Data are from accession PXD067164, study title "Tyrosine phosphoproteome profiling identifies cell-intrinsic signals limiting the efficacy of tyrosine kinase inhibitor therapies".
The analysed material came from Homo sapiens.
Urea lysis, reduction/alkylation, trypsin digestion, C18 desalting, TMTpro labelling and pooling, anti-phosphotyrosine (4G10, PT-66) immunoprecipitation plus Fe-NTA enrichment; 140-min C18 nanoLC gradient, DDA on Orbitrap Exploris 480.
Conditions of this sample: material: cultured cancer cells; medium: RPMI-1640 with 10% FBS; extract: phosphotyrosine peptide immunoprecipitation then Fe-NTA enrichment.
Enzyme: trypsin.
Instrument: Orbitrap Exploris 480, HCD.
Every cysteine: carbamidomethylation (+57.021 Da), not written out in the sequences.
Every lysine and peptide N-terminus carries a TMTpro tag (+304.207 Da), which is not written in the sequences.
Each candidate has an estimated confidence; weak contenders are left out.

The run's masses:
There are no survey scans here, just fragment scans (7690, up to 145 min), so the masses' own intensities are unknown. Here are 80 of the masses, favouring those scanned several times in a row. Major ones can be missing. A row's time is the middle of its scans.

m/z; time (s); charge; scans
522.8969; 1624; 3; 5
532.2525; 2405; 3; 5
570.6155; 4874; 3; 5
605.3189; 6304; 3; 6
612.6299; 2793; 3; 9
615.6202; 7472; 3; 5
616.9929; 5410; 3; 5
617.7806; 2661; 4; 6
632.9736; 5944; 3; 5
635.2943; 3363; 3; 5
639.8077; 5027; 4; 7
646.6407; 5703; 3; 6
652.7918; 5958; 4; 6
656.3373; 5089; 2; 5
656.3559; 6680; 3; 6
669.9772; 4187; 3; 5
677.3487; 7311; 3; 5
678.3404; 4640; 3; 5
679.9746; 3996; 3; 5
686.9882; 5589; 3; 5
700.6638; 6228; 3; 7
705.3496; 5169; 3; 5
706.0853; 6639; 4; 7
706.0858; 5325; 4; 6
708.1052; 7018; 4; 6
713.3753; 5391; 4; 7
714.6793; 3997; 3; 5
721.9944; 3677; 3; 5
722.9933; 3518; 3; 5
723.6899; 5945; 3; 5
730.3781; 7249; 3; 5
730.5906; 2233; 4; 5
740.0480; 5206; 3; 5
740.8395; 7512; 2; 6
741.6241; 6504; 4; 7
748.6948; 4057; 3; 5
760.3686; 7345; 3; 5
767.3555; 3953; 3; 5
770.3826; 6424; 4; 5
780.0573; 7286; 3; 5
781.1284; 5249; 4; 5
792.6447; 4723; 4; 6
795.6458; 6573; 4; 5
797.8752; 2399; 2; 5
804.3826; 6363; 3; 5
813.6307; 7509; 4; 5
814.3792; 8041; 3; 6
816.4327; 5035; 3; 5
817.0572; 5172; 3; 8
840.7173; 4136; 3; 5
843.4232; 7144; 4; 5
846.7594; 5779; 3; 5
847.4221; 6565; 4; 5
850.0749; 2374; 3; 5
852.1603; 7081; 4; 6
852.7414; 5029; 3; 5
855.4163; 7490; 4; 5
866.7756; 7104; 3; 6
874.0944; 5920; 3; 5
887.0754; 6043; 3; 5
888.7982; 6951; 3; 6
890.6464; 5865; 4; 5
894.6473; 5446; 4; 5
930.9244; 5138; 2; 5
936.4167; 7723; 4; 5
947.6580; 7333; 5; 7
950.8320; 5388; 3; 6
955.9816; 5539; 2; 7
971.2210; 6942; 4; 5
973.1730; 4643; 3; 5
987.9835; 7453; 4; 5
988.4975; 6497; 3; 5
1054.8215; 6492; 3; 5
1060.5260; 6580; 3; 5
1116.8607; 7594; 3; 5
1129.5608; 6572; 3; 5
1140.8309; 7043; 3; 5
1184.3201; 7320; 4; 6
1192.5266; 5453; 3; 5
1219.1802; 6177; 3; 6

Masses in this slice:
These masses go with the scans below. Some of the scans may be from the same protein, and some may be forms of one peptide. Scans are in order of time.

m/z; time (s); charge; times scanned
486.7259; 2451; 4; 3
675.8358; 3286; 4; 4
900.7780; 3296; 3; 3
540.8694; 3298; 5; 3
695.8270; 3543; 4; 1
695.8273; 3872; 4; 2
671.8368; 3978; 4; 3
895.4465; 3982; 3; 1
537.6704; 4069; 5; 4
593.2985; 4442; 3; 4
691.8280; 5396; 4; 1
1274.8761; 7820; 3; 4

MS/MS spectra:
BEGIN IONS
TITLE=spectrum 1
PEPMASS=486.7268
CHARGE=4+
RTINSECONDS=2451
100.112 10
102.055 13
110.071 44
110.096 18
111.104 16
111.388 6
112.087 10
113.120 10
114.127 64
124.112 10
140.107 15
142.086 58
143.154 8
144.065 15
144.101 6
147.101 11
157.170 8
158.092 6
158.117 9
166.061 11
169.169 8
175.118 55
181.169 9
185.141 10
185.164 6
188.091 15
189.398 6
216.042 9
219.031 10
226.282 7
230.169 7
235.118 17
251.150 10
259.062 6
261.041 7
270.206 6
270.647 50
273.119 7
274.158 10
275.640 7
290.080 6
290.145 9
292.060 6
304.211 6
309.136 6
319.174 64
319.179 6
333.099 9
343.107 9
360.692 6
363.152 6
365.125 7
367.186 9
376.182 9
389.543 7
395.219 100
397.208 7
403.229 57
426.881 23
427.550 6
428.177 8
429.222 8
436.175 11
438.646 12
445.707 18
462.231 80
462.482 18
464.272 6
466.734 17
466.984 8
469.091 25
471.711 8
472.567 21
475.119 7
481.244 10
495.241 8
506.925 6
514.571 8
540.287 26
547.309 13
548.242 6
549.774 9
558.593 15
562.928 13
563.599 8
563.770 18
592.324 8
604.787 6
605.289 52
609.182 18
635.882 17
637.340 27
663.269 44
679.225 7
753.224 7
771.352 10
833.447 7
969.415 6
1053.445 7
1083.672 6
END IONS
Leading candidate: Y(ph)DARVHT(ph)PHLDR
Confidence in the match: near certain, 99%
Protein: Hepatocyte growth factor receptor (MET, P08581)
What each peak is:
* 110.071 = H immonium
* 112.087 = R-NH3 immonium
* 158.092 = y1-NH3
* 175.118 = y1
* 216.042 = Y(ph) immonium
* 270.647 = y4²⁺
* 273.119 = y2-NH3
* 290.145 = y2
* 319.174 = y5²⁺
* 360.692 = y6-H3PO4²⁺
* 376.182 = b6³⁺
* 403.229 = y3
* 429.222 = y7-H3PO4²⁺
* 445.707 = b4²⁺
* 462.231 = prec-H3PO4⁴⁺
* 462.482 = prec-H3PO4⁴⁺ iso1
* 464.272 = internal ARVH
* 495.241 = b5²⁺
* 540.287 = y4
* 548.242 = b1
* 563.770 = b6²⁺
* 592.324 = y10-H3PO4²⁺
* 605.289 = b7-H3PO4²⁺
* 637.340 = y5
* 663.269 = b2

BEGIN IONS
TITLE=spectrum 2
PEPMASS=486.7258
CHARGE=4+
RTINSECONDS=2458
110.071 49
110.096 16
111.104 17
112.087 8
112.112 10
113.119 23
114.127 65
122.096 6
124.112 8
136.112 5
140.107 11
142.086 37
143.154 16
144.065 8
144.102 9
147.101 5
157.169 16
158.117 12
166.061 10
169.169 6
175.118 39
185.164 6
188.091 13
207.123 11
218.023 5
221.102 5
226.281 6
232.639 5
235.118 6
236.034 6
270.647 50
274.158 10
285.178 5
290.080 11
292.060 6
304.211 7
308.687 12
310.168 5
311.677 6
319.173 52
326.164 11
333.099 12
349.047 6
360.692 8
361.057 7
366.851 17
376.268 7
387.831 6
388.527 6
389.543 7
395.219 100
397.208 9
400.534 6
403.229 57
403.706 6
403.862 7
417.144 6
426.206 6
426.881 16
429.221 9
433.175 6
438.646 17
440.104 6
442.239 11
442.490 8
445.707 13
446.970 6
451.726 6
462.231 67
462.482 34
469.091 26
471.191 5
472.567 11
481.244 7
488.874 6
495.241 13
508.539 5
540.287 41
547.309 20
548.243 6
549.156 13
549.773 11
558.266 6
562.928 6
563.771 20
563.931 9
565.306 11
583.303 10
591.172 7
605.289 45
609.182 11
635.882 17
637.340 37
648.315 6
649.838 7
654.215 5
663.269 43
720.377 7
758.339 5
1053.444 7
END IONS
The same precursor as scan 1 and at about the same time. Recurring here: scan 1's b5²⁺, b6²⁺, y1, y3, y4, y4²⁺, y5 and y5²⁺.
Leading candidate: Y(ph)DARVHT(ph)PHLDR
Confidence in the match: near certain, 99%
Protein: Hepatocyte growth factor receptor (MET, P08581)
What each peak is:
* 110.071 = H immonium
* 112.087 = R-NH3 immonium
* 175.118 = y1
* 270.647 = y4²⁺
* 310.168 = y5-H2O²⁺
* 319.173 = y5²⁺
* 360.692 = y6-H3PO4²⁺
* 403.229 = y3
* 429.221 = y7-H3PO4²⁺
* 442.239 = internal DARV
* 445.707 = b4²⁺
* 462.231 = prec-H3PO4⁴⁺
* 462.482 = prec-H3PO4⁴⁺ iso1
* 495.241 = b5²⁺
* 540.287 = y4
* 548.243 = b1
* 563.771 = b6²⁺
* 605.289 = b7-H3PO4²⁺
* 637.340 = y5
* 649.838 = y11-H3PO4²⁺
* 663.269 = b2
* 720.377 = y6-H3PO4

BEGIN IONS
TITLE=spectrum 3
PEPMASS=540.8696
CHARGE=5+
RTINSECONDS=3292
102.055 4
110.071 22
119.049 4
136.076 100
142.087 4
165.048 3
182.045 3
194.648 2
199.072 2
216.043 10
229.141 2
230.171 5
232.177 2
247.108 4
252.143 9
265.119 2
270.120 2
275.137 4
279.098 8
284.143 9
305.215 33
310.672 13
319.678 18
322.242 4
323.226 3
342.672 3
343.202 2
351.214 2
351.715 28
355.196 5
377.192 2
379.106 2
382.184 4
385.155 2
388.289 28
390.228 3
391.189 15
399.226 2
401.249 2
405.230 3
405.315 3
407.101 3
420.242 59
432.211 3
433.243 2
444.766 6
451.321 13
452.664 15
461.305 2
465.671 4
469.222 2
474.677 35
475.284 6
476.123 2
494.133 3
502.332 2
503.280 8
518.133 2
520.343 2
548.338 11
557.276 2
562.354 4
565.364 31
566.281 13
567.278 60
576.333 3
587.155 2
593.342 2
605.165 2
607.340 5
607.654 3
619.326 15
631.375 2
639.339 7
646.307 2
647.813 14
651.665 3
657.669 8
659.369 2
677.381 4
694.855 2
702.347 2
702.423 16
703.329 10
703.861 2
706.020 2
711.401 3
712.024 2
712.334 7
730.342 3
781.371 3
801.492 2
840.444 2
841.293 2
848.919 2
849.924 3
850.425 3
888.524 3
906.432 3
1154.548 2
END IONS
Leading candidate: DM(ox)YDKEYY(ph)SVHNK
Confidence in the match: very likely, 90%
Alternative assignments: DM(ox)YDKEY(ph)YSVHNK, long shot, 10%
Too few site-determining ions to place the modification firmly.
Protein: Hepatocyte growth factor receptor (MET, P08581)
What each peak is, taking the likeliest candidate:
* 102.055 = E immonium
* 110.071 = H immonium
* 136.076 = Y immonium
* 216.043 = Y(ph) immonium
* 279.098 = internal YD
* 305.215 = intact tag
* 343.202 = y3-NH3²⁺
* 351.715 = y3²⁺
* 379.106 = internal YY(ph)-CO
* 401.249 = y4²⁺
* 407.101 = internal YY(ph)
* 420.242 = b1
* 432.211 = y7³⁺
* 444.766 = y5²⁺
* 451.321 = y1
* 476.123 = internal YY(ph)S-H2O
* 494.133 = internal YY(ph)S
* 503.280 = b2-CH4SO
* 548.338 = y2-NH3
* 557.276 = y6-H2O²⁺
* 562.354 = internal KE
* 565.364 = y2
* 566.281 = y6²⁺
* 567.278 = b2
* 619.326 = y9³⁺
* 639.339 = b5²⁺
* 647.813 = y7²⁺
* 657.669 = y10³⁺
* 659.369 = internal DKE-H2O
* 677.381 = internal DKE
* 694.855 = b6-H2O²⁺
* 702.347 = a3
* 702.423 = y3
* 703.329 = y8-H2O²⁺
* 703.861 = b6²⁺
* 711.401 = internal YDK
* 712.024 = y11³⁺
* 712.334 = y8²⁺
* 730.342 = b3
* 781.371 = b4-CH4SO
* 801.492 = y4
* 840.444 = internal YDKE
* 888.524 = y5

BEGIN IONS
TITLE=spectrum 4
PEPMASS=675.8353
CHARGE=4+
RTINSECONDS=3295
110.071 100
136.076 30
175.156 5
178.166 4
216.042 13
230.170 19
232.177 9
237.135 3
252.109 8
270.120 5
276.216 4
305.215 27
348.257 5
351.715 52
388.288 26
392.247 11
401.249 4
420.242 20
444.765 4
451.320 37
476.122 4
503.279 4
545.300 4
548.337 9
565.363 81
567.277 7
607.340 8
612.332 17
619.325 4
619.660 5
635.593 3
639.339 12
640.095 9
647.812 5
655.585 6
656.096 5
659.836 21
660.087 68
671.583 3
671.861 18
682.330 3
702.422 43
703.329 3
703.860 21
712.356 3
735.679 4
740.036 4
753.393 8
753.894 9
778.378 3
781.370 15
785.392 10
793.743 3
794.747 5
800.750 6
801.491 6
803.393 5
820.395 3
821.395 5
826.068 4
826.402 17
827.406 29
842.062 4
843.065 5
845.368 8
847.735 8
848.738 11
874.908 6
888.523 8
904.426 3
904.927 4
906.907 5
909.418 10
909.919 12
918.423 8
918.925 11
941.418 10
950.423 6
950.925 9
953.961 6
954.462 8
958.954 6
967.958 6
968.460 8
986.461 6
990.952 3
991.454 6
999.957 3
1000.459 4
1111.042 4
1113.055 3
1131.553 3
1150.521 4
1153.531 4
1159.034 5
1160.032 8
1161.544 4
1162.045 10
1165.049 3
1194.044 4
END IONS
The same neutral mass as scan 3, in a different charge state and at about the same time. Shared peaks include that scan's y3, y3²⁺, y4, y4²⁺, y5, y5²⁺, y7²⁺ and y9³⁺.
Leading candidate: DM(ox)YDKEYY(ph)SVHNK
Confidence in the match: near certain, 98%
Protein: Hepatocyte growth factor receptor (MET, P08581)
What each peak is:
* 110.071 = H immonium
* 136.076 = Y immonium
* 216.042 = Y(ph) immonium
* 237.135 = internal VH
* 252.109 = internal HN
* 305.215 = intact tag
* 351.715 = y3²⁺
* 392.247 = a1
* 401.249 = y4²⁺
* 420.242 = b1
* 444.765 = y5²⁺
* 451.320 = y1
* 503.279 = b2-CH4SO
* 548.337 = y2-NH3
* 565.363 = y2
* 567.277 = b2
* 619.325 = y9³⁺
* 619.660 = y9³⁺ iso1
* 639.339 = b5²⁺
* 647.812 = y7²⁺
* 659.836 = prec-CH4SO⁴⁺
* 671.583 = prec-NH3⁴⁺
* 702.422 = y3
* 703.329 = y8-H2O²⁺
* 703.860 = b6²⁺
* 781.370 = b4-CH4SO
* 785.392 = b7²⁺
* 801.491 = y4
* 845.368 = b4
* 888.523 = y5
* 906.907 = b8²⁺
* 941.418 = b9-H2O²⁺
* 950.423 = b9²⁺
* 950.925 = b9²⁺ iso1
* 990.952 = b10-H2O²⁺
* 991.454 = b10-H2O²⁺ iso1
* 999.957 = b10²⁺
* 1000.459 = b10²⁺ iso1
* 1131.553 = y6

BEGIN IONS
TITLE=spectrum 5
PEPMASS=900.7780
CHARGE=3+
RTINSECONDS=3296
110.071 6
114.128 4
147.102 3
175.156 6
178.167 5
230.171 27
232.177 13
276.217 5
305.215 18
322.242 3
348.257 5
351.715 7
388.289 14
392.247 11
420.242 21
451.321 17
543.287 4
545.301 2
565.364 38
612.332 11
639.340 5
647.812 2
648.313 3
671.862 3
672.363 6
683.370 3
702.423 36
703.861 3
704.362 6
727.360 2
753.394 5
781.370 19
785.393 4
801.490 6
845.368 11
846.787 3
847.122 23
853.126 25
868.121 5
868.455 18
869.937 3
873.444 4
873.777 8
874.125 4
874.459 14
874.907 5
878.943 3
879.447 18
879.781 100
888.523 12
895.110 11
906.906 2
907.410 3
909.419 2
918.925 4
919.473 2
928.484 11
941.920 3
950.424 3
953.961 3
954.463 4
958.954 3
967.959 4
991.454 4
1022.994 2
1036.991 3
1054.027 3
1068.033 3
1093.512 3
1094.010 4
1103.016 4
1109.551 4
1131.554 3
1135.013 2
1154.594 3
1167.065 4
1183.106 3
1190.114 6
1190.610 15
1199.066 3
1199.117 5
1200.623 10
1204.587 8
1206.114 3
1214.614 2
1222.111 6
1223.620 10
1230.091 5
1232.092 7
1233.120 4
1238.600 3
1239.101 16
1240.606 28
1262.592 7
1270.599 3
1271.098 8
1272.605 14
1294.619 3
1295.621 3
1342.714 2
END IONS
The same neutral mass as scan 4, in a different charge state and at about the same time. The peaks in common include scan 4's y1, y2, y3, y3²⁺, y4, y5, y6 and y7²⁺.
Leading candidate: DM(ox)YDKEYY(ph)SVHNK
Confidence in the match: near certain, 98%
Protein: Hepatocyte growth factor receptor (MET, P08581)
What each peak is:
* 110.071 = H immonium
* 305.215 = intact tag
* 351.715 = y3²⁺
* 392.247 = a1
* 420.242 = b1
* 451.321 = y1
* 565.364 = y2
* 639.340 = b5²⁺
* 647.812 = y7²⁺
* 648.313 = y7²⁺ iso1
* 702.423 = y3
* 703.861 = b6²⁺
* 781.370 = b4-CH4SO
* 785.393 = b7²⁺
* 801.490 = y4
* 845.368 = b4
* 868.121 = prec-H3PO4³⁺
* 879.447 = prec-CH4SO³⁺
* 888.523 = y5
* 895.110 = prec-NH3³⁺
* 906.906 = b8²⁺
* 907.410 = b8²⁺ iso1
* 919.473 = y9-H2O²⁺
* 928.484 = y9²⁺
* 950.424 = b9²⁺
* 991.454 = b10-NH3²⁺
* 1131.554 = y6
* 1294.619 = y7
* 1295.621 = y7 iso1
* 1342.714 = b6-CH4SO

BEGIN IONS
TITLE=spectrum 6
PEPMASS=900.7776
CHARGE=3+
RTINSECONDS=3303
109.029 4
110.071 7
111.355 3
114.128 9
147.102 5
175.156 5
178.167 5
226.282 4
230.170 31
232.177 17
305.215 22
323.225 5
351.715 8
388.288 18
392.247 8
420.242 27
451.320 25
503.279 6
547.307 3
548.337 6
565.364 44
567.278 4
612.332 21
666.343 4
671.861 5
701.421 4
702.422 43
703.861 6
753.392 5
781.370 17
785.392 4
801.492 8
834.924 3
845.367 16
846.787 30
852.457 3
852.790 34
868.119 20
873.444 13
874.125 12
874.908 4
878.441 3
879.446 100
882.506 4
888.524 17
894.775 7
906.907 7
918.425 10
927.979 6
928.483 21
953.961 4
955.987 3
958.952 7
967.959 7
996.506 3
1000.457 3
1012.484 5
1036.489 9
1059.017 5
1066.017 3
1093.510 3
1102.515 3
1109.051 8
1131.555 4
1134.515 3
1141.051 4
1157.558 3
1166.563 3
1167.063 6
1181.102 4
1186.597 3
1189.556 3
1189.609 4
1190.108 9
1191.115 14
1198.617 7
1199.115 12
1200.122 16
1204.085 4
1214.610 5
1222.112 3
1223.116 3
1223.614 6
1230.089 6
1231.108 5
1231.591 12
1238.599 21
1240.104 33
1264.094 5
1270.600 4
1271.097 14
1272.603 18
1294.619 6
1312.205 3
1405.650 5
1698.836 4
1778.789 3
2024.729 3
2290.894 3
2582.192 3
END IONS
The same neutral mass as scan 3, at another charge and at about the same time. The peaks in common include that scan's b2, b6²⁺, y1, y2, y3, y3²⁺, y4 and y5.
Leading candidate: DM(ox)YDKEYY(ph)SVHNK
Confidence in the match: near certain, 99%
Protein: Hepatocyte growth factor receptor (MET, P08581)
What each peak is:
* 110.071 = H immonium
* 305.215 = intact tag
* 351.715 = y3²⁺
* 392.247 = a1
* 420.242 = b1
* 451.320 = y1
* 503.279 = b2-CH4SO
* 548.337 = y2-NH3
* 565.364 = y2
* 567.278 = b2
* 666.343 = b3-CH4SO
* 702.422 = y3
* 703.861 = b6²⁺
* 781.370 = b4-CH4SO
* 785.392 = b7²⁺
* 801.492 = y4
* 845.367 = b4
* 868.119 = prec-H3PO4³⁺
* 879.446 = prec-CH4SO³⁺
* 888.524 = y5
* 894.775 = prec-H2O³⁺
* 906.907 = b8²⁺
* 928.483 = y9²⁺
* 1059.017 = y11-NH3²⁺
* 1109.051 = y12-CH4SO²⁺
* 1131.555 = y6
* 1141.051 = y12²⁺
* 1294.619 = y7
* 1405.650 = y8-H2O

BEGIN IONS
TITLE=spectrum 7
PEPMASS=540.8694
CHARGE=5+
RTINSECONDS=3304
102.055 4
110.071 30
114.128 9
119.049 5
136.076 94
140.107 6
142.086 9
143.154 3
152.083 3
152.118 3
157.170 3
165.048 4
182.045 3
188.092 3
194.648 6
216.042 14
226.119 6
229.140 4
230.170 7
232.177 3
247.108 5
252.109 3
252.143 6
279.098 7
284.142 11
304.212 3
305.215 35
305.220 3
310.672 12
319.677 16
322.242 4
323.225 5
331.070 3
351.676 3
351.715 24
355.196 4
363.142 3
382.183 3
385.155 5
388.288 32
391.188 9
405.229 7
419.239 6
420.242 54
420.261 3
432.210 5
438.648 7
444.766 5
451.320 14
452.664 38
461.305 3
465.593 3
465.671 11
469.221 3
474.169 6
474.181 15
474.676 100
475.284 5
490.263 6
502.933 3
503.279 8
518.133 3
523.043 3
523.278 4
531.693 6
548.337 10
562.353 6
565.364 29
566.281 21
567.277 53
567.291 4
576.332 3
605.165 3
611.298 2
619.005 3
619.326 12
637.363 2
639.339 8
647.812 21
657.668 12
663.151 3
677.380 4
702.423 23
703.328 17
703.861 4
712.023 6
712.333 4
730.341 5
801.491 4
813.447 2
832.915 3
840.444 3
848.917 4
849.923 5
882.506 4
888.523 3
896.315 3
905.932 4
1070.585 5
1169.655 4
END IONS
Same neutral mass as scan 6, in a different charge state and at about the same time. Recurring here: that scan's b2, b6²⁺, y1, y2, y3, y3²⁺, y4 and y5.
Leading candidate: DM(ox)YDKEYY(ph)SVHNK
Confidence in the match: very likely, 90%
Alternative assignments: DM(ox)YDKEY(ph)YSVHNK, long shot, 5%
Too few site-determining ions to place the modification firmly.
Protein: Hepatocyte growth factor receptor (MET, P08581)
What each peak is, taking the likeliest candidate:
* 102.055 = E immonium
* 110.071 = H immonium
* 136.076 = Y immonium
* 216.042 = Y(ph) immonium
* 252.109 = internal HN
* 279.098 = internal YD
* 305.215 = intact tag
* 331.070 = internal Y(ph)S
* 351.715 = y3²⁺
* 420.242 = b1
* 432.210 = y7³⁺
* 444.766 = y5²⁺
* 451.320 = y1
* 503.279 = b2-CH4SO
* 548.337 = y2-NH3
* 562.353 = internal KE
* 565.364 = y2
* 566.281 = y6²⁺
* 567.277 = b2
* 619.326 = y9³⁺
* 639.339 = b5²⁺
* 647.812 = y7²⁺
* 657.668 = y10³⁺
* 677.380 = internal DKE
* 702.423 = y3
* 703.328 = y8-H2O²⁺
* 703.861 = b6²⁺
* 712.023 = y11³⁺
* 712.333 = y8²⁺
* 730.341 = b3
* 801.491 = y4
* 840.444 = internal YDKE
* 888.523 = y5

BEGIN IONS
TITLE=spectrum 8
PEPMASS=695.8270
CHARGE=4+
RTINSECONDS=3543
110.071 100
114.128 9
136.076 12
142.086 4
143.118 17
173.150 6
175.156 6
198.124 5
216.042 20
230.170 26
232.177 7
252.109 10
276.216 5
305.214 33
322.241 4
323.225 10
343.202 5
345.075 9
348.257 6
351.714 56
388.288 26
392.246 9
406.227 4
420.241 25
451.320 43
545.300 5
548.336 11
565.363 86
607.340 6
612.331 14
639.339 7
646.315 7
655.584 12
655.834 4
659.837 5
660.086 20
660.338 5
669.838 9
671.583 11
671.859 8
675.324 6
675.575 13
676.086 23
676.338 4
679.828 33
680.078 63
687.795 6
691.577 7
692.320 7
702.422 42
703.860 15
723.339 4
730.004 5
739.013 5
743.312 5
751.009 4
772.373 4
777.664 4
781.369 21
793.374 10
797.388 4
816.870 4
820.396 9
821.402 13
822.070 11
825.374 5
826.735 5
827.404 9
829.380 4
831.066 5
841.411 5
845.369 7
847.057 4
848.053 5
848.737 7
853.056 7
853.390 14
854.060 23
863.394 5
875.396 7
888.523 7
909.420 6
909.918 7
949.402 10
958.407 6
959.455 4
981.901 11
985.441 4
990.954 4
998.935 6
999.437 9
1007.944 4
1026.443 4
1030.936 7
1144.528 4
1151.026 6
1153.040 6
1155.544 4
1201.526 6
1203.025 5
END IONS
Relative to scan 5, this peptide measures about 79.97 Da heavier. Recurring here: that scan's b4, b5²⁺, b6²⁺, y1, y2, y3, y3²⁺ and y5. Moved by the same mass, divided by the ion's charge: that scan's b7²⁺ to 825.374, y7²⁺ to 687.795.
Leading candidate: DM(ox)YDKEY(ph)Y(ph)SVHNK
Confidence in the match: near certain, 98%
Protein: Hepatocyte growth factor receptor (MET, P08581)
What each peak is:
* 110.071 = H immonium
* 136.076 = Y immonium
* 216.042 = Y(ph) immonium
* 305.214 = intact tag
* 343.202 = y3-NH3²⁺
* 351.714 = y3²⁺
* 392.246 = a1
* 420.241 = b1
* 451.320 = y1
* 548.336 = y2-NH3
* 565.363 = y2
* 639.339 = b5²⁺
* 679.828 = prec-CH4SO⁴⁺
* 680.078 = prec-CH4SO⁴⁺ iso1
* 687.795 = y7²⁺
* 691.577 = prec-NH3⁴⁺
* 702.422 = y3
* 703.860 = b6²⁺
* 743.312 = y8-H2O²⁺
* 781.369 = b4-CH4SO
* 825.374 = b7²⁺
* 845.369 = b4
* 888.523 = y5
* 959.455 = y9-H2O²⁺
* 981.901 = b9-NH3²⁺
* 1030.936 = b10-H2O²⁺

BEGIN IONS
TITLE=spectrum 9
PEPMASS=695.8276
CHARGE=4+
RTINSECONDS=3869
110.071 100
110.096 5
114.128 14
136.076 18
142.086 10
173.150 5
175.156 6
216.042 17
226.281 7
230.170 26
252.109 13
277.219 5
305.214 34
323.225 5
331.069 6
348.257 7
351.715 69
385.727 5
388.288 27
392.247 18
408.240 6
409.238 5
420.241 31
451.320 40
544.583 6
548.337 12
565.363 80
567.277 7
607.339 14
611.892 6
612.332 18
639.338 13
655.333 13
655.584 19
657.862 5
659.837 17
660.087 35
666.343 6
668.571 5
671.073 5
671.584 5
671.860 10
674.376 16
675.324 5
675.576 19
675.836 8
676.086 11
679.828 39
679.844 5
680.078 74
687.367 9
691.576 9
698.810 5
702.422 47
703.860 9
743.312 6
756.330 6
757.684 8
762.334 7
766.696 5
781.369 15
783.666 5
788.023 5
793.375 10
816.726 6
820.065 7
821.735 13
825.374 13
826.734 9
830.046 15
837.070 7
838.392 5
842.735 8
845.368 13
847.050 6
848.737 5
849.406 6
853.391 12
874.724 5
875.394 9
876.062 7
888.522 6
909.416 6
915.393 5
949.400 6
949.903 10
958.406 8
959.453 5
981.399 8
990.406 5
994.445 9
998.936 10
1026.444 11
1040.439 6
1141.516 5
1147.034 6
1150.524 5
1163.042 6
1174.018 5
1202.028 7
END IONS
Same precursor as scan 8, but 5 min later. Shared peaks include that scan's b5²⁺, b6²⁺, b7²⁺, y1, y2, y3, y3²⁺ and y5.
Leading candidate: DM(ox)YDKEY(ph)Y(ph)SVHNK
Confidence in the match: near certain, 99%
Protein: Hepatocyte growth factor receptor (MET, P08581)
What each peak is:
* 110.071 = H immonium
* 136.076 = Y immonium
* 216.042 = Y(ph) immonium
* 305.214 = intact tag
* 351.715 = y3²⁺
* 392.247 = a1
* 420.241 = b1
* 451.320 = y1
* 548.337 = y2-NH3
* 565.363 = y2
* 567.277 = b2
* 639.338 = b5²⁺
* 666.343 = b3-CH4SO
* 679.828 = prec-CH4SO⁴⁺
* 680.078 = prec-CH4SO⁴⁺ iso1
* 691.576 = prec-NH3⁴⁺
* 702.422 = y3
* 703.860 = b6²⁺
* 743.312 = y8-H2O²⁺
* 781.369 = b4-CH4SO
* 825.374 = b7²⁺
* 845.368 = b4
* 888.522 = y5
* 959.453 = y9-H2O²⁺
* 981.399 = b9-H2O²⁺
* 990.406 = b9²⁺

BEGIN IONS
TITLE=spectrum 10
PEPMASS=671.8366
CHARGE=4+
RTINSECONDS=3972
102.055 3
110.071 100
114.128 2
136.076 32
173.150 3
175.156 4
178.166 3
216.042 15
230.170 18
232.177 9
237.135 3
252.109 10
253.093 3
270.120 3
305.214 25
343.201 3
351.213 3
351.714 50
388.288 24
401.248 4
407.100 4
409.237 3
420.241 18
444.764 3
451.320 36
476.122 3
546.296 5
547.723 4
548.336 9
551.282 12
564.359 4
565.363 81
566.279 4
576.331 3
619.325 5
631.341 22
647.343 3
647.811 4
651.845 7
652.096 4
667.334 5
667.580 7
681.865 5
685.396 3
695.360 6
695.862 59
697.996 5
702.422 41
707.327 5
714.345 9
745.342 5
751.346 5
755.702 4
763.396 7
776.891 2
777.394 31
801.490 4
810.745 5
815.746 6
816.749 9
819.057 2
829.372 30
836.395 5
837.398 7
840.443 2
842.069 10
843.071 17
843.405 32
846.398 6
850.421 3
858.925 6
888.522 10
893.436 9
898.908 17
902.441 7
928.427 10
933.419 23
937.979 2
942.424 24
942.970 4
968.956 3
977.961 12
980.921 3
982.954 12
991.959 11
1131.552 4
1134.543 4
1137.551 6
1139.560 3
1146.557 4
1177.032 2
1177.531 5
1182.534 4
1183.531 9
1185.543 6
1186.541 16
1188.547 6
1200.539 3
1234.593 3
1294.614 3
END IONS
Against scan 7, this peptide measures about 15.99 Da lighter. The peaks in common include that scan's y3, y3²⁺, y4, y5, y5²⁺, y6²⁺, y7²⁺ and y9³⁺. Shifted by that mass, divided by the ion's charge: scan 7's b2 to 551.282, b3 to 714.345, b5²⁺ to 631.341, b6²⁺ to 695.862.
Leading candidate: DMYDKEYY(ph)SVHNK
Confidence in the match: near certain, 99%
Protein: Hepatocyte growth factor receptor (MET, P08581)
What each peak is:
* 102.055 = E immonium
* 110.071 = H immonium
* 136.076 = Y immonium
* 216.042 = Y(ph) immonium
* 237.135 = internal VH
* 252.109 = internal HN
* 305.214 = intact tag
* 343.201 = y3-NH3²⁺
* 351.714 = y3²⁺
* 401.248 = y4²⁺
* 407.100 = internal YY(ph)
* 420.241 = b1
* 444.764 = y5²⁺
* 451.320 = y1
* 548.336 = y2-NH3
* 551.282 = b2
* 565.363 = y2
* 566.279 = y6²⁺
* 619.325 = y9³⁺
* 631.341 = b5²⁺
* 647.343 = prec-H3PO4⁴⁺
* 647.811 = y7²⁺
* 667.334 = prec-H2O⁴⁺
* 667.580 = prec-NH3⁴⁺
* 685.396 = y3-NH3
* 695.862 = b6²⁺
* 702.422 = y3
* 707.327 = b11³⁺
* 714.345 = b3
* 745.342 = b12³⁺
* 755.702 = y12³⁺
* 777.394 = b7²⁺
* 801.490 = y4
* 829.372 = b4
* 840.443 = internal YDKE
* 888.522 = y5
* 898.908 = b8²⁺
* 933.419 = b9-H2O²⁺
* 942.424 = b9²⁺
* 982.954 = b10-H2O²⁺
* 991.959 = b10²⁺
* 1131.552 = y6
* 1294.614 = y7

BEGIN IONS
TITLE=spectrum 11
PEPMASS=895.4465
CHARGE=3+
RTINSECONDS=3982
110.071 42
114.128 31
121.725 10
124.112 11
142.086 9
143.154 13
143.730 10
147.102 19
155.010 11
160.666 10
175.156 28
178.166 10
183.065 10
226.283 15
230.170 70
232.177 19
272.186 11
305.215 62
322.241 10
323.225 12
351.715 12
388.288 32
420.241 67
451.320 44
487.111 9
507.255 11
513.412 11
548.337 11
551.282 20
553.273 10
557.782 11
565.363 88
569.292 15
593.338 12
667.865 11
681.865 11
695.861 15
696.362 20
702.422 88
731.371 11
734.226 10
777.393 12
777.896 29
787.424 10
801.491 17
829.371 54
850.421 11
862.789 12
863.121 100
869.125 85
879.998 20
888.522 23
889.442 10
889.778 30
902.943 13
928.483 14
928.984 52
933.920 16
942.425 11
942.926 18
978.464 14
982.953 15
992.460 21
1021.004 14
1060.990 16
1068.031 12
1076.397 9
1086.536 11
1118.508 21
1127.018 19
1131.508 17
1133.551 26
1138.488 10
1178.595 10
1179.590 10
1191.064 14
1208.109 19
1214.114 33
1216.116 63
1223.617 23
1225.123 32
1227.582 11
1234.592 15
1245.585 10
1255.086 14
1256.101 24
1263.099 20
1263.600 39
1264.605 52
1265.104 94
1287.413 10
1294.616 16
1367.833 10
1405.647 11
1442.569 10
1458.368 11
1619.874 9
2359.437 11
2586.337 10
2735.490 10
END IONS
The same neutral mass as scan 10, at another charge and at about the same time. The peaks in common include that scan's b9²⁺, y1, y2, y3, y3²⁺, y4, y5 and y7.
Leading candidate: DMYDKEYY(ph)SVHNK
Confidence in the match: very likely, 90%
Alternative assignments: DMYDKEY(ph)YSVHNK, long shot, 10%
Too few site-determining ions to place the modification firmly.
Protein: Hepatocyte growth factor receptor (MET, P08581)
What each peak is, taking the likeliest candidate:
* 110.071 = H immonium
* 305.215 = intact tag
* 351.715 = y3²⁺
* 420.241 = b1
* 451.320 = y1
* 548.337 = y2-NH3
* 551.282 = b2
* 565.363 = y2
* 695.861 = b6²⁺
* 696.362 = b6²⁺ iso1
* 702.422 = y3
* 777.393 = b7²⁺
* 801.491 = y4
* 829.371 = b4
* 862.789 = prec-H3PO4³⁺
* 888.522 = y5
* 889.442 = prec-H2O³⁺
* 889.778 = prec-NH3³⁺
* 928.483 = y9²⁺
* 933.920 = b9-NH3²⁺
* 942.425 = b9²⁺
* 942.926 = b9²⁺ iso1
* 982.953 = b10-H2O²⁺
* 1294.616 = y7
* 1405.647 = y8-H2O

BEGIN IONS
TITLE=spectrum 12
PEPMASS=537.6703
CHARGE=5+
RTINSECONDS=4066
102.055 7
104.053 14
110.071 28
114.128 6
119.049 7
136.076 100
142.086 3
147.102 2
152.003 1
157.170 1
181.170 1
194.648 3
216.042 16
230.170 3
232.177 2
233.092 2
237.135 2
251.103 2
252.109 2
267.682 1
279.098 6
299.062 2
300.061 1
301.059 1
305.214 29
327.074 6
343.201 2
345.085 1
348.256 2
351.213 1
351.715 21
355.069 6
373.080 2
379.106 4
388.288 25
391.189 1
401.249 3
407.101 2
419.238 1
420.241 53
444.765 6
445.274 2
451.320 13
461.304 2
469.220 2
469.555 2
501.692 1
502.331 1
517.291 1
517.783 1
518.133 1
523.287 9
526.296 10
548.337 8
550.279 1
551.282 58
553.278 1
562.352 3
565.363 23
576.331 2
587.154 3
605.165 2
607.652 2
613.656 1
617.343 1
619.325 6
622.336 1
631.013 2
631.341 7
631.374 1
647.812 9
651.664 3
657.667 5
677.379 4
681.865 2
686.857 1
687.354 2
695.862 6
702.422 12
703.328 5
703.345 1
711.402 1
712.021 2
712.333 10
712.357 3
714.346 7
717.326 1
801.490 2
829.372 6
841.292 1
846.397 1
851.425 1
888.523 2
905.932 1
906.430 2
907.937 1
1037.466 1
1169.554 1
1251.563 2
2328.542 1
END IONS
Same neutral mass as scan 10, at another charge, but 2 min later. A modification may sit on another residue here, which would move the fragments between the two sites. Shared peaks include scan 10's y3, y3²⁺, y4, y4²⁺, y5, y5²⁺, y7²⁺ and y9³⁺.
Leading candidate: DMYDKEY(ph)YSVHNK
Confidence in the match: very likely, 90%
Alternative assignments: DMYDKEYY(ph)SVHNK, long shot, 5%
Too few site-determining ions to place the modification firmly.
Protein: Hepatocyte growth factor receptor (MET, P08581)
What each peak is, taking the likeliest candidate:
* 102.055 = E immonium
* 104.053 = M immonium
* 110.071 = H immonium
* 136.076 = Y immonium
* 216.042 = Y(ph) immonium
* 233.092 = internal YS-H2O
* 237.135 = internal VH
* 251.103 = internal YS
* 252.109 = internal HN
* 279.098 = internal YD
* 305.214 = intact tag
* 343.201 = y3-NH3²⁺
* 345.085 = internal EY(ph)-CO
* 351.715 = y3²⁺
* 355.069 = internal EY(ph)-H2O
* 373.080 = internal EY(ph)
* 379.106 = internal Y(ph)Y-CO
* 401.249 = y4²⁺
* 407.101 = internal Y(ph)Y
* 420.241 = b1
* 444.765 = y5²⁺
* 451.320 = y1
* 517.291 = y6-H2O²⁺
* 517.783 = y6-NH3²⁺
* 523.287 = a2
* 526.296 = y6²⁺
* 548.337 = y2-NH3
* 551.282 = b2
* 562.352 = internal KE
* 565.363 = y2
* 619.325 = y9³⁺
* 622.336 = b5-H2O²⁺
* 631.341 = b5²⁺
* 647.812 = y7²⁺
* 657.667 = y10³⁺
* 677.379 = internal DKE
* 686.857 = b6-H2O²⁺
* 687.354 = b6-NH3²⁺
* 695.862 = b6²⁺
* 702.422 = y3
* 703.328 = y8-H2O²⁺
* 711.402 = internal YDK
* 712.021 = y11³⁺
* 712.333 = y8²⁺
* 712.357 = y11³⁺ iso1
* 714.346 = b3
* 801.490 = y4
* 829.372 = b4
* 888.523 = y5

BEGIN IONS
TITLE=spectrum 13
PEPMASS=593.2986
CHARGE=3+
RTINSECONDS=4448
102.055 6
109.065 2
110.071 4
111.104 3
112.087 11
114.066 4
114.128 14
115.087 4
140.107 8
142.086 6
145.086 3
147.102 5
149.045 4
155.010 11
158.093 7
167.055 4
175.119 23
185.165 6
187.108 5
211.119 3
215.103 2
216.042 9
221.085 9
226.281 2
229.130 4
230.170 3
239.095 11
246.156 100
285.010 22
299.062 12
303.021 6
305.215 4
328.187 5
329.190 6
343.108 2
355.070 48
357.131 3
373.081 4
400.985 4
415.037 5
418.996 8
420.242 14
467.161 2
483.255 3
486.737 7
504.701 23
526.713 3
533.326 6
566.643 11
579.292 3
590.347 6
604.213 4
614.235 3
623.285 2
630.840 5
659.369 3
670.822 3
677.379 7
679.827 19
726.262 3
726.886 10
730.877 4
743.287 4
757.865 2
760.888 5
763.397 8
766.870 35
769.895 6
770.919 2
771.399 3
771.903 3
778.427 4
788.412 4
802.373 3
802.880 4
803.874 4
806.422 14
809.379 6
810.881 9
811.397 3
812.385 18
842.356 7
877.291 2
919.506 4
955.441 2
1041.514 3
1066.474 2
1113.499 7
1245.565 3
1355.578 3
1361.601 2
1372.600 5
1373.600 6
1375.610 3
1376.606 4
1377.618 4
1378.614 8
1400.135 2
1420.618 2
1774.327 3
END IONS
Leading candidate: DLGSELVRY(ph)DAR
Confidence in the match: near certain, 99%
Protein: Hepatocyte growth factor receptor (MET, P08581)
What each peak is:
* 102.055 = E immonium
* 112.087 = R-NH3 immonium
* 158.093 = y1-NH3
* 175.119 = y1
* 216.042 = Y(ph) immonium
* 229.130 = y2-NH3
* 246.156 = y2
* 305.215 = intact tag
* 420.242 = b1
* 486.737 = y7²⁺
* 533.326 = b2
* 590.347 = b3
* 604.213 = y4
* 614.235 = internal VRY(ph)D
* 623.285 = y10²⁺
* 659.369 = b4-H2O
* 670.822 = y11-H2O²⁺
* 677.379 = b4
* 679.827 = y11²⁺
* 743.287 = y5-NH3
* 757.865 = b10-H2O²⁺
* 766.870 = b10²⁺
* 778.427 = a5
* 788.412 = b5-H2O
* 806.422 = b5
* 842.356 = y6-NH3
* 919.506 = b6
* 955.441 = y7-NH3
* 1245.565 = y10

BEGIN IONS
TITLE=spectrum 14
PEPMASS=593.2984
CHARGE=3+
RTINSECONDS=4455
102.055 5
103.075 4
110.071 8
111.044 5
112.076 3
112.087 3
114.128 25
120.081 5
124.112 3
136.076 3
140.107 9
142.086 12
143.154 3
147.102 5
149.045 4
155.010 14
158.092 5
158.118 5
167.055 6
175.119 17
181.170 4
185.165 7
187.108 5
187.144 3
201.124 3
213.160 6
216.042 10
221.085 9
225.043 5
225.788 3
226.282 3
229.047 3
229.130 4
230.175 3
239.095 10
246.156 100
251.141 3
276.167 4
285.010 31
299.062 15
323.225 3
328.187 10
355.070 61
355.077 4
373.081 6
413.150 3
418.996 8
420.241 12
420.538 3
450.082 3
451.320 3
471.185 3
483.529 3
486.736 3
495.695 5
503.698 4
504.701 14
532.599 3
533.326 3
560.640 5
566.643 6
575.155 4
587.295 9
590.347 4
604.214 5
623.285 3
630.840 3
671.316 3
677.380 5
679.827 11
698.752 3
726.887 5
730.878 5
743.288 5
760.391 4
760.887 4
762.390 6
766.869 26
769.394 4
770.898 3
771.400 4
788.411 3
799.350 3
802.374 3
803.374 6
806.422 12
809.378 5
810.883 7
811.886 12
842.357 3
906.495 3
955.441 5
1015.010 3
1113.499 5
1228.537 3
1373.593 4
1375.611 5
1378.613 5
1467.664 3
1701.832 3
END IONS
Same precursor as scan 13 and at about the same time. Shared peaks include that scan's b5, b10²⁺, y1, y2, y4, y7²⁺, y10²⁺ and y11²⁺.
Leading candidate: DLGSELVRY(ph)DAR
Confidence in the match: near certain, 99%
Protein: Hepatocyte growth factor receptor (MET, P08581)
What each peak is:
* 102.055 = E immonium
* 112.087 = R-NH3 immonium
* 136.076 = Y immonium
* 158.092 = y1-NH3
* 175.119 = y1
* 216.042 = Y(ph) immonium
* 229.130 = y2-NH3
* 246.156 = y2
* 420.241 = b1
* 486.736 = y7²⁺
* 533.326 = b2
* 560.640 = prec-H3PO4³⁺
* 587.295 = prec-H2O³⁺
* 590.347 = b3
* 604.214 = y4
* 623.285 = y10²⁺
* 671.316 = y11-NH3²⁺
* 677.380 = b4
* 679.827 = y11²⁺
* 743.288 = y5-NH3
* 766.869 = b10²⁺
* 788.411 = b5-H2O
* 806.422 = b5
* 842.357 = y6-NH3
* 955.441 = y7-NH3
* 1228.537 = y10-NH3

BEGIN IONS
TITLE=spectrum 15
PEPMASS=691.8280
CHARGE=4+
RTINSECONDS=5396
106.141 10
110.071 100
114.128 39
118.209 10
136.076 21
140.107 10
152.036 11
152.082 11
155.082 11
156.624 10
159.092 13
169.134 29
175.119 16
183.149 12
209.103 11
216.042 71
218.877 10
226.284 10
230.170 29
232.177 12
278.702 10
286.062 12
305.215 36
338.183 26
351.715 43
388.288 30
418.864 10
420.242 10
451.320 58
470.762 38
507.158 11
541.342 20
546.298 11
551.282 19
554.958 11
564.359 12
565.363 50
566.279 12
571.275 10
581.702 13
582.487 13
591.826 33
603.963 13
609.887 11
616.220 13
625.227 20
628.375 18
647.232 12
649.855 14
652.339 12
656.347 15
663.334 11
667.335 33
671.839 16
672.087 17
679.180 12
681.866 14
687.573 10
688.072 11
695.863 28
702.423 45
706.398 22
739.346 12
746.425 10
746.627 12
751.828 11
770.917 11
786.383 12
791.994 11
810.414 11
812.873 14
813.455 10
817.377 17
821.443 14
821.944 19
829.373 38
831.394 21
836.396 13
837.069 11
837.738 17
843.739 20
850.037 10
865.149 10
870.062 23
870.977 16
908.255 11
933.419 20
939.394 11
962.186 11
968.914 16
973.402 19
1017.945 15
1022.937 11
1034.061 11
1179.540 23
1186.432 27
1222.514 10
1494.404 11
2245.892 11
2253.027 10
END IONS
Against scan 11, this peptide measures about 79.97 Da heavier. Recurring here: scan 11's b1, b2, b4, b6²⁺, y1, y2, y3 and y3²⁺. Moved by the same mass, divided by the ion's charge: scan 11's b7²⁺ to 817.377.
Leading candidate: DMYDKEY(ph)Y(ph)SVHNK
Confidence in the match: likely, 75%
Alternative assignments: DMYDKEY(ph)YS(ph)VHNK, long shot, 25%
Too few site-determining ions to place the modification firmly.
Protein: Hepatocyte growth factor receptor (MET, P08581)
What each peak is, taking the likeliest candidate:
* 110.071 = H immonium
* 136.076 = Y immonium
* 216.042 = Y(ph) immonium
* 305.215 = intact tag
* 351.715 = y3²⁺
* 420.242 = b1
* 451.320 = y1
* 551.282 = b2
* 565.363 = y2
* 566.279 = y6²⁺
* 667.335 = prec-H3PO4⁴⁺
* 687.573 = prec-NH3⁴⁺
* 695.863 = b6²⁺
* 702.423 = y3
* 817.377 = b7²⁺
* 829.373 = b4
* 973.402 = b9-H2O²⁺
* 1022.937 = b10-H2O²⁺

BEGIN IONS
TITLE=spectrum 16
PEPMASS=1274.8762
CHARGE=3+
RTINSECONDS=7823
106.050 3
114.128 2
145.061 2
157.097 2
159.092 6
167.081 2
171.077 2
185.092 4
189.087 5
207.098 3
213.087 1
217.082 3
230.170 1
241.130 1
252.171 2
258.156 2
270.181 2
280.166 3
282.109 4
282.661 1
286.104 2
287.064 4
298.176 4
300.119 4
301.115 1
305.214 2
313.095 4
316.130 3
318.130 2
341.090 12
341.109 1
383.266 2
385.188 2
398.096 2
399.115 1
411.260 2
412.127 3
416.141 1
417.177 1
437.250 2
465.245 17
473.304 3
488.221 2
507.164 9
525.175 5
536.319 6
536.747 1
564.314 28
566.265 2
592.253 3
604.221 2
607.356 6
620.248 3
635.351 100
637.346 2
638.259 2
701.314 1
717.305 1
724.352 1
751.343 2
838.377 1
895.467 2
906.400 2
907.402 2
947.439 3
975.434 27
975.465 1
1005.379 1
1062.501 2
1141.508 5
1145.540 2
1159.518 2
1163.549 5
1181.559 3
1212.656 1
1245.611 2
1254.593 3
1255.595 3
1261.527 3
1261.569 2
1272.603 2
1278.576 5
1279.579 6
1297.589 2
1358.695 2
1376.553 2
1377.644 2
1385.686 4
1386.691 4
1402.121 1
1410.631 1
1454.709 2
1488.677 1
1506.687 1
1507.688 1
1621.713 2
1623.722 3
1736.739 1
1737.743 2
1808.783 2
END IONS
Leading candidate: CVAPY(ph)PSLLSSEDNADDEVDTRPASFWET(ph)S
Confidence in the match: long shot, 35%
Alternative assignments: CVAPY(ph)PSLLSSEDNADDEVDTRPASFWETS(ph), long shot, 30%; CVAPY(ph)PSLLSSEDNADDEVDTRPAS(ph)FWETS, long shot, 30%
Too few site-determining ions to place the modification firmly.
Protein: Hepatocyte growth factor receptor (MET, P08581)
What each peak is, taking the likeliest candidate:
* 106.050 = y1
* 157.097 = internal PS-CO
* 159.092 = W immonium
* 167.081 = internal PS-H2O
* 185.092 = internal PS
* 189.087 = y2-H3PO4
* 217.082 = internal SE
* 258.156 = internal TR
* 280.166 = internal PSL-H2O
* 287.064 = y2
* 298.176 = internal PSL
* 301.115 = internal DNA
* 305.214 = intact tag
* 313.095 = internal PY(ph)-CO
* 316.130 = internal WE
* 318.130 = y3-H3PO4
* 341.090 = internal PY(ph)
* 398.096 = y3-H2O
* 411.260 = internal PSLL
* 412.127 = internal APY(ph)
* 416.141 = internal DNAD
* 437.250 = a1
* 465.245 = b1
* 525.175 = internal PY(ph)PS
* 536.319 = a2
* 564.314 = b2
* 607.356 = a3
* 635.351 = b3
* 638.259 = internal PY(ph)PSL
* 751.343 = internal PY(ph)PSLL
* 906.400 = y8-H3PO4
* 907.402 = y8-H3PO4 iso1
* 947.439 = a5
* 975.434 = b5
* 1062.501 = y9-H3PO4
* 1141.508 = b7-H2O
* 1159.518 = b7
* 1163.549 = y10-H3PO4
* 1254.593 = b8-H2O
* 1255.595 = b8-H2O iso1
* 1261.527 = y10
* 1272.603 = b8
* 1278.576 = y11-H3PO4
* 1279.579 = y11-H3PO4 iso1
* 1376.553 = y11
* 1377.644 = y12-H3PO4
* 1385.686 = b9
* 1386.691 = b9 iso1
* 1454.709 = b10-H2O
* 1506.687 = y13-H3PO4
* 1507.688 = y13-H3PO4 iso1
* 1621.713 = y14-H3PO4
* 1736.739 = y15-H3PO4
* 1737.743 = y15-H3PO4 iso1

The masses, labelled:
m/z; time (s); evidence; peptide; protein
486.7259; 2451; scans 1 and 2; Y(ph)DARVHT(ph)PHLDR; MET
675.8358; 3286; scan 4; DM(ox)YDKEYY(ph)SVHNK; MET
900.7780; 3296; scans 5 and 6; DM(ox)YDKEYY(ph)SVHNK; MET
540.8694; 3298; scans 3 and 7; DM(ox)YDKEYY(ph)SVHNK (site uncertain); MET
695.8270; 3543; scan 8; DM(ox)YDKEY(ph)Y(ph)SVHNK; MET
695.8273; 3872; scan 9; DM(ox)YDKEY(ph)Y(ph)SVHNK; MET
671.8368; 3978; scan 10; DMYDKEYY(ph)SVHNK; MET
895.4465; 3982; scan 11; DMYDKEYY(ph)SVHNK (site uncertain); MET
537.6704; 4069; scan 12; DMYDKEY(ph)YSVHNK (site uncertain); MET
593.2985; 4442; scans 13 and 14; DLGSELVRY(ph)DAR; MET
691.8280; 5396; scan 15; DMYDKEY(ph)Y(ph)SVHNK (site uncertain); MET
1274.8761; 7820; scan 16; CVAPY(ph)PSLLSSEDNADDEVDTRPASFWET(ph)S (site uncertain); MET

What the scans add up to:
- Scans 1, 2, 3, 4, 5, 6, 7, 8, 9, 10, 11, 12, 13, 14, 15 and 16: 4 peptides of Hepatocyte growth factor receptor (MET, P08581). These scans cover residues 963-982, 1228-1240 and 1361-1390 of its 1390 residues.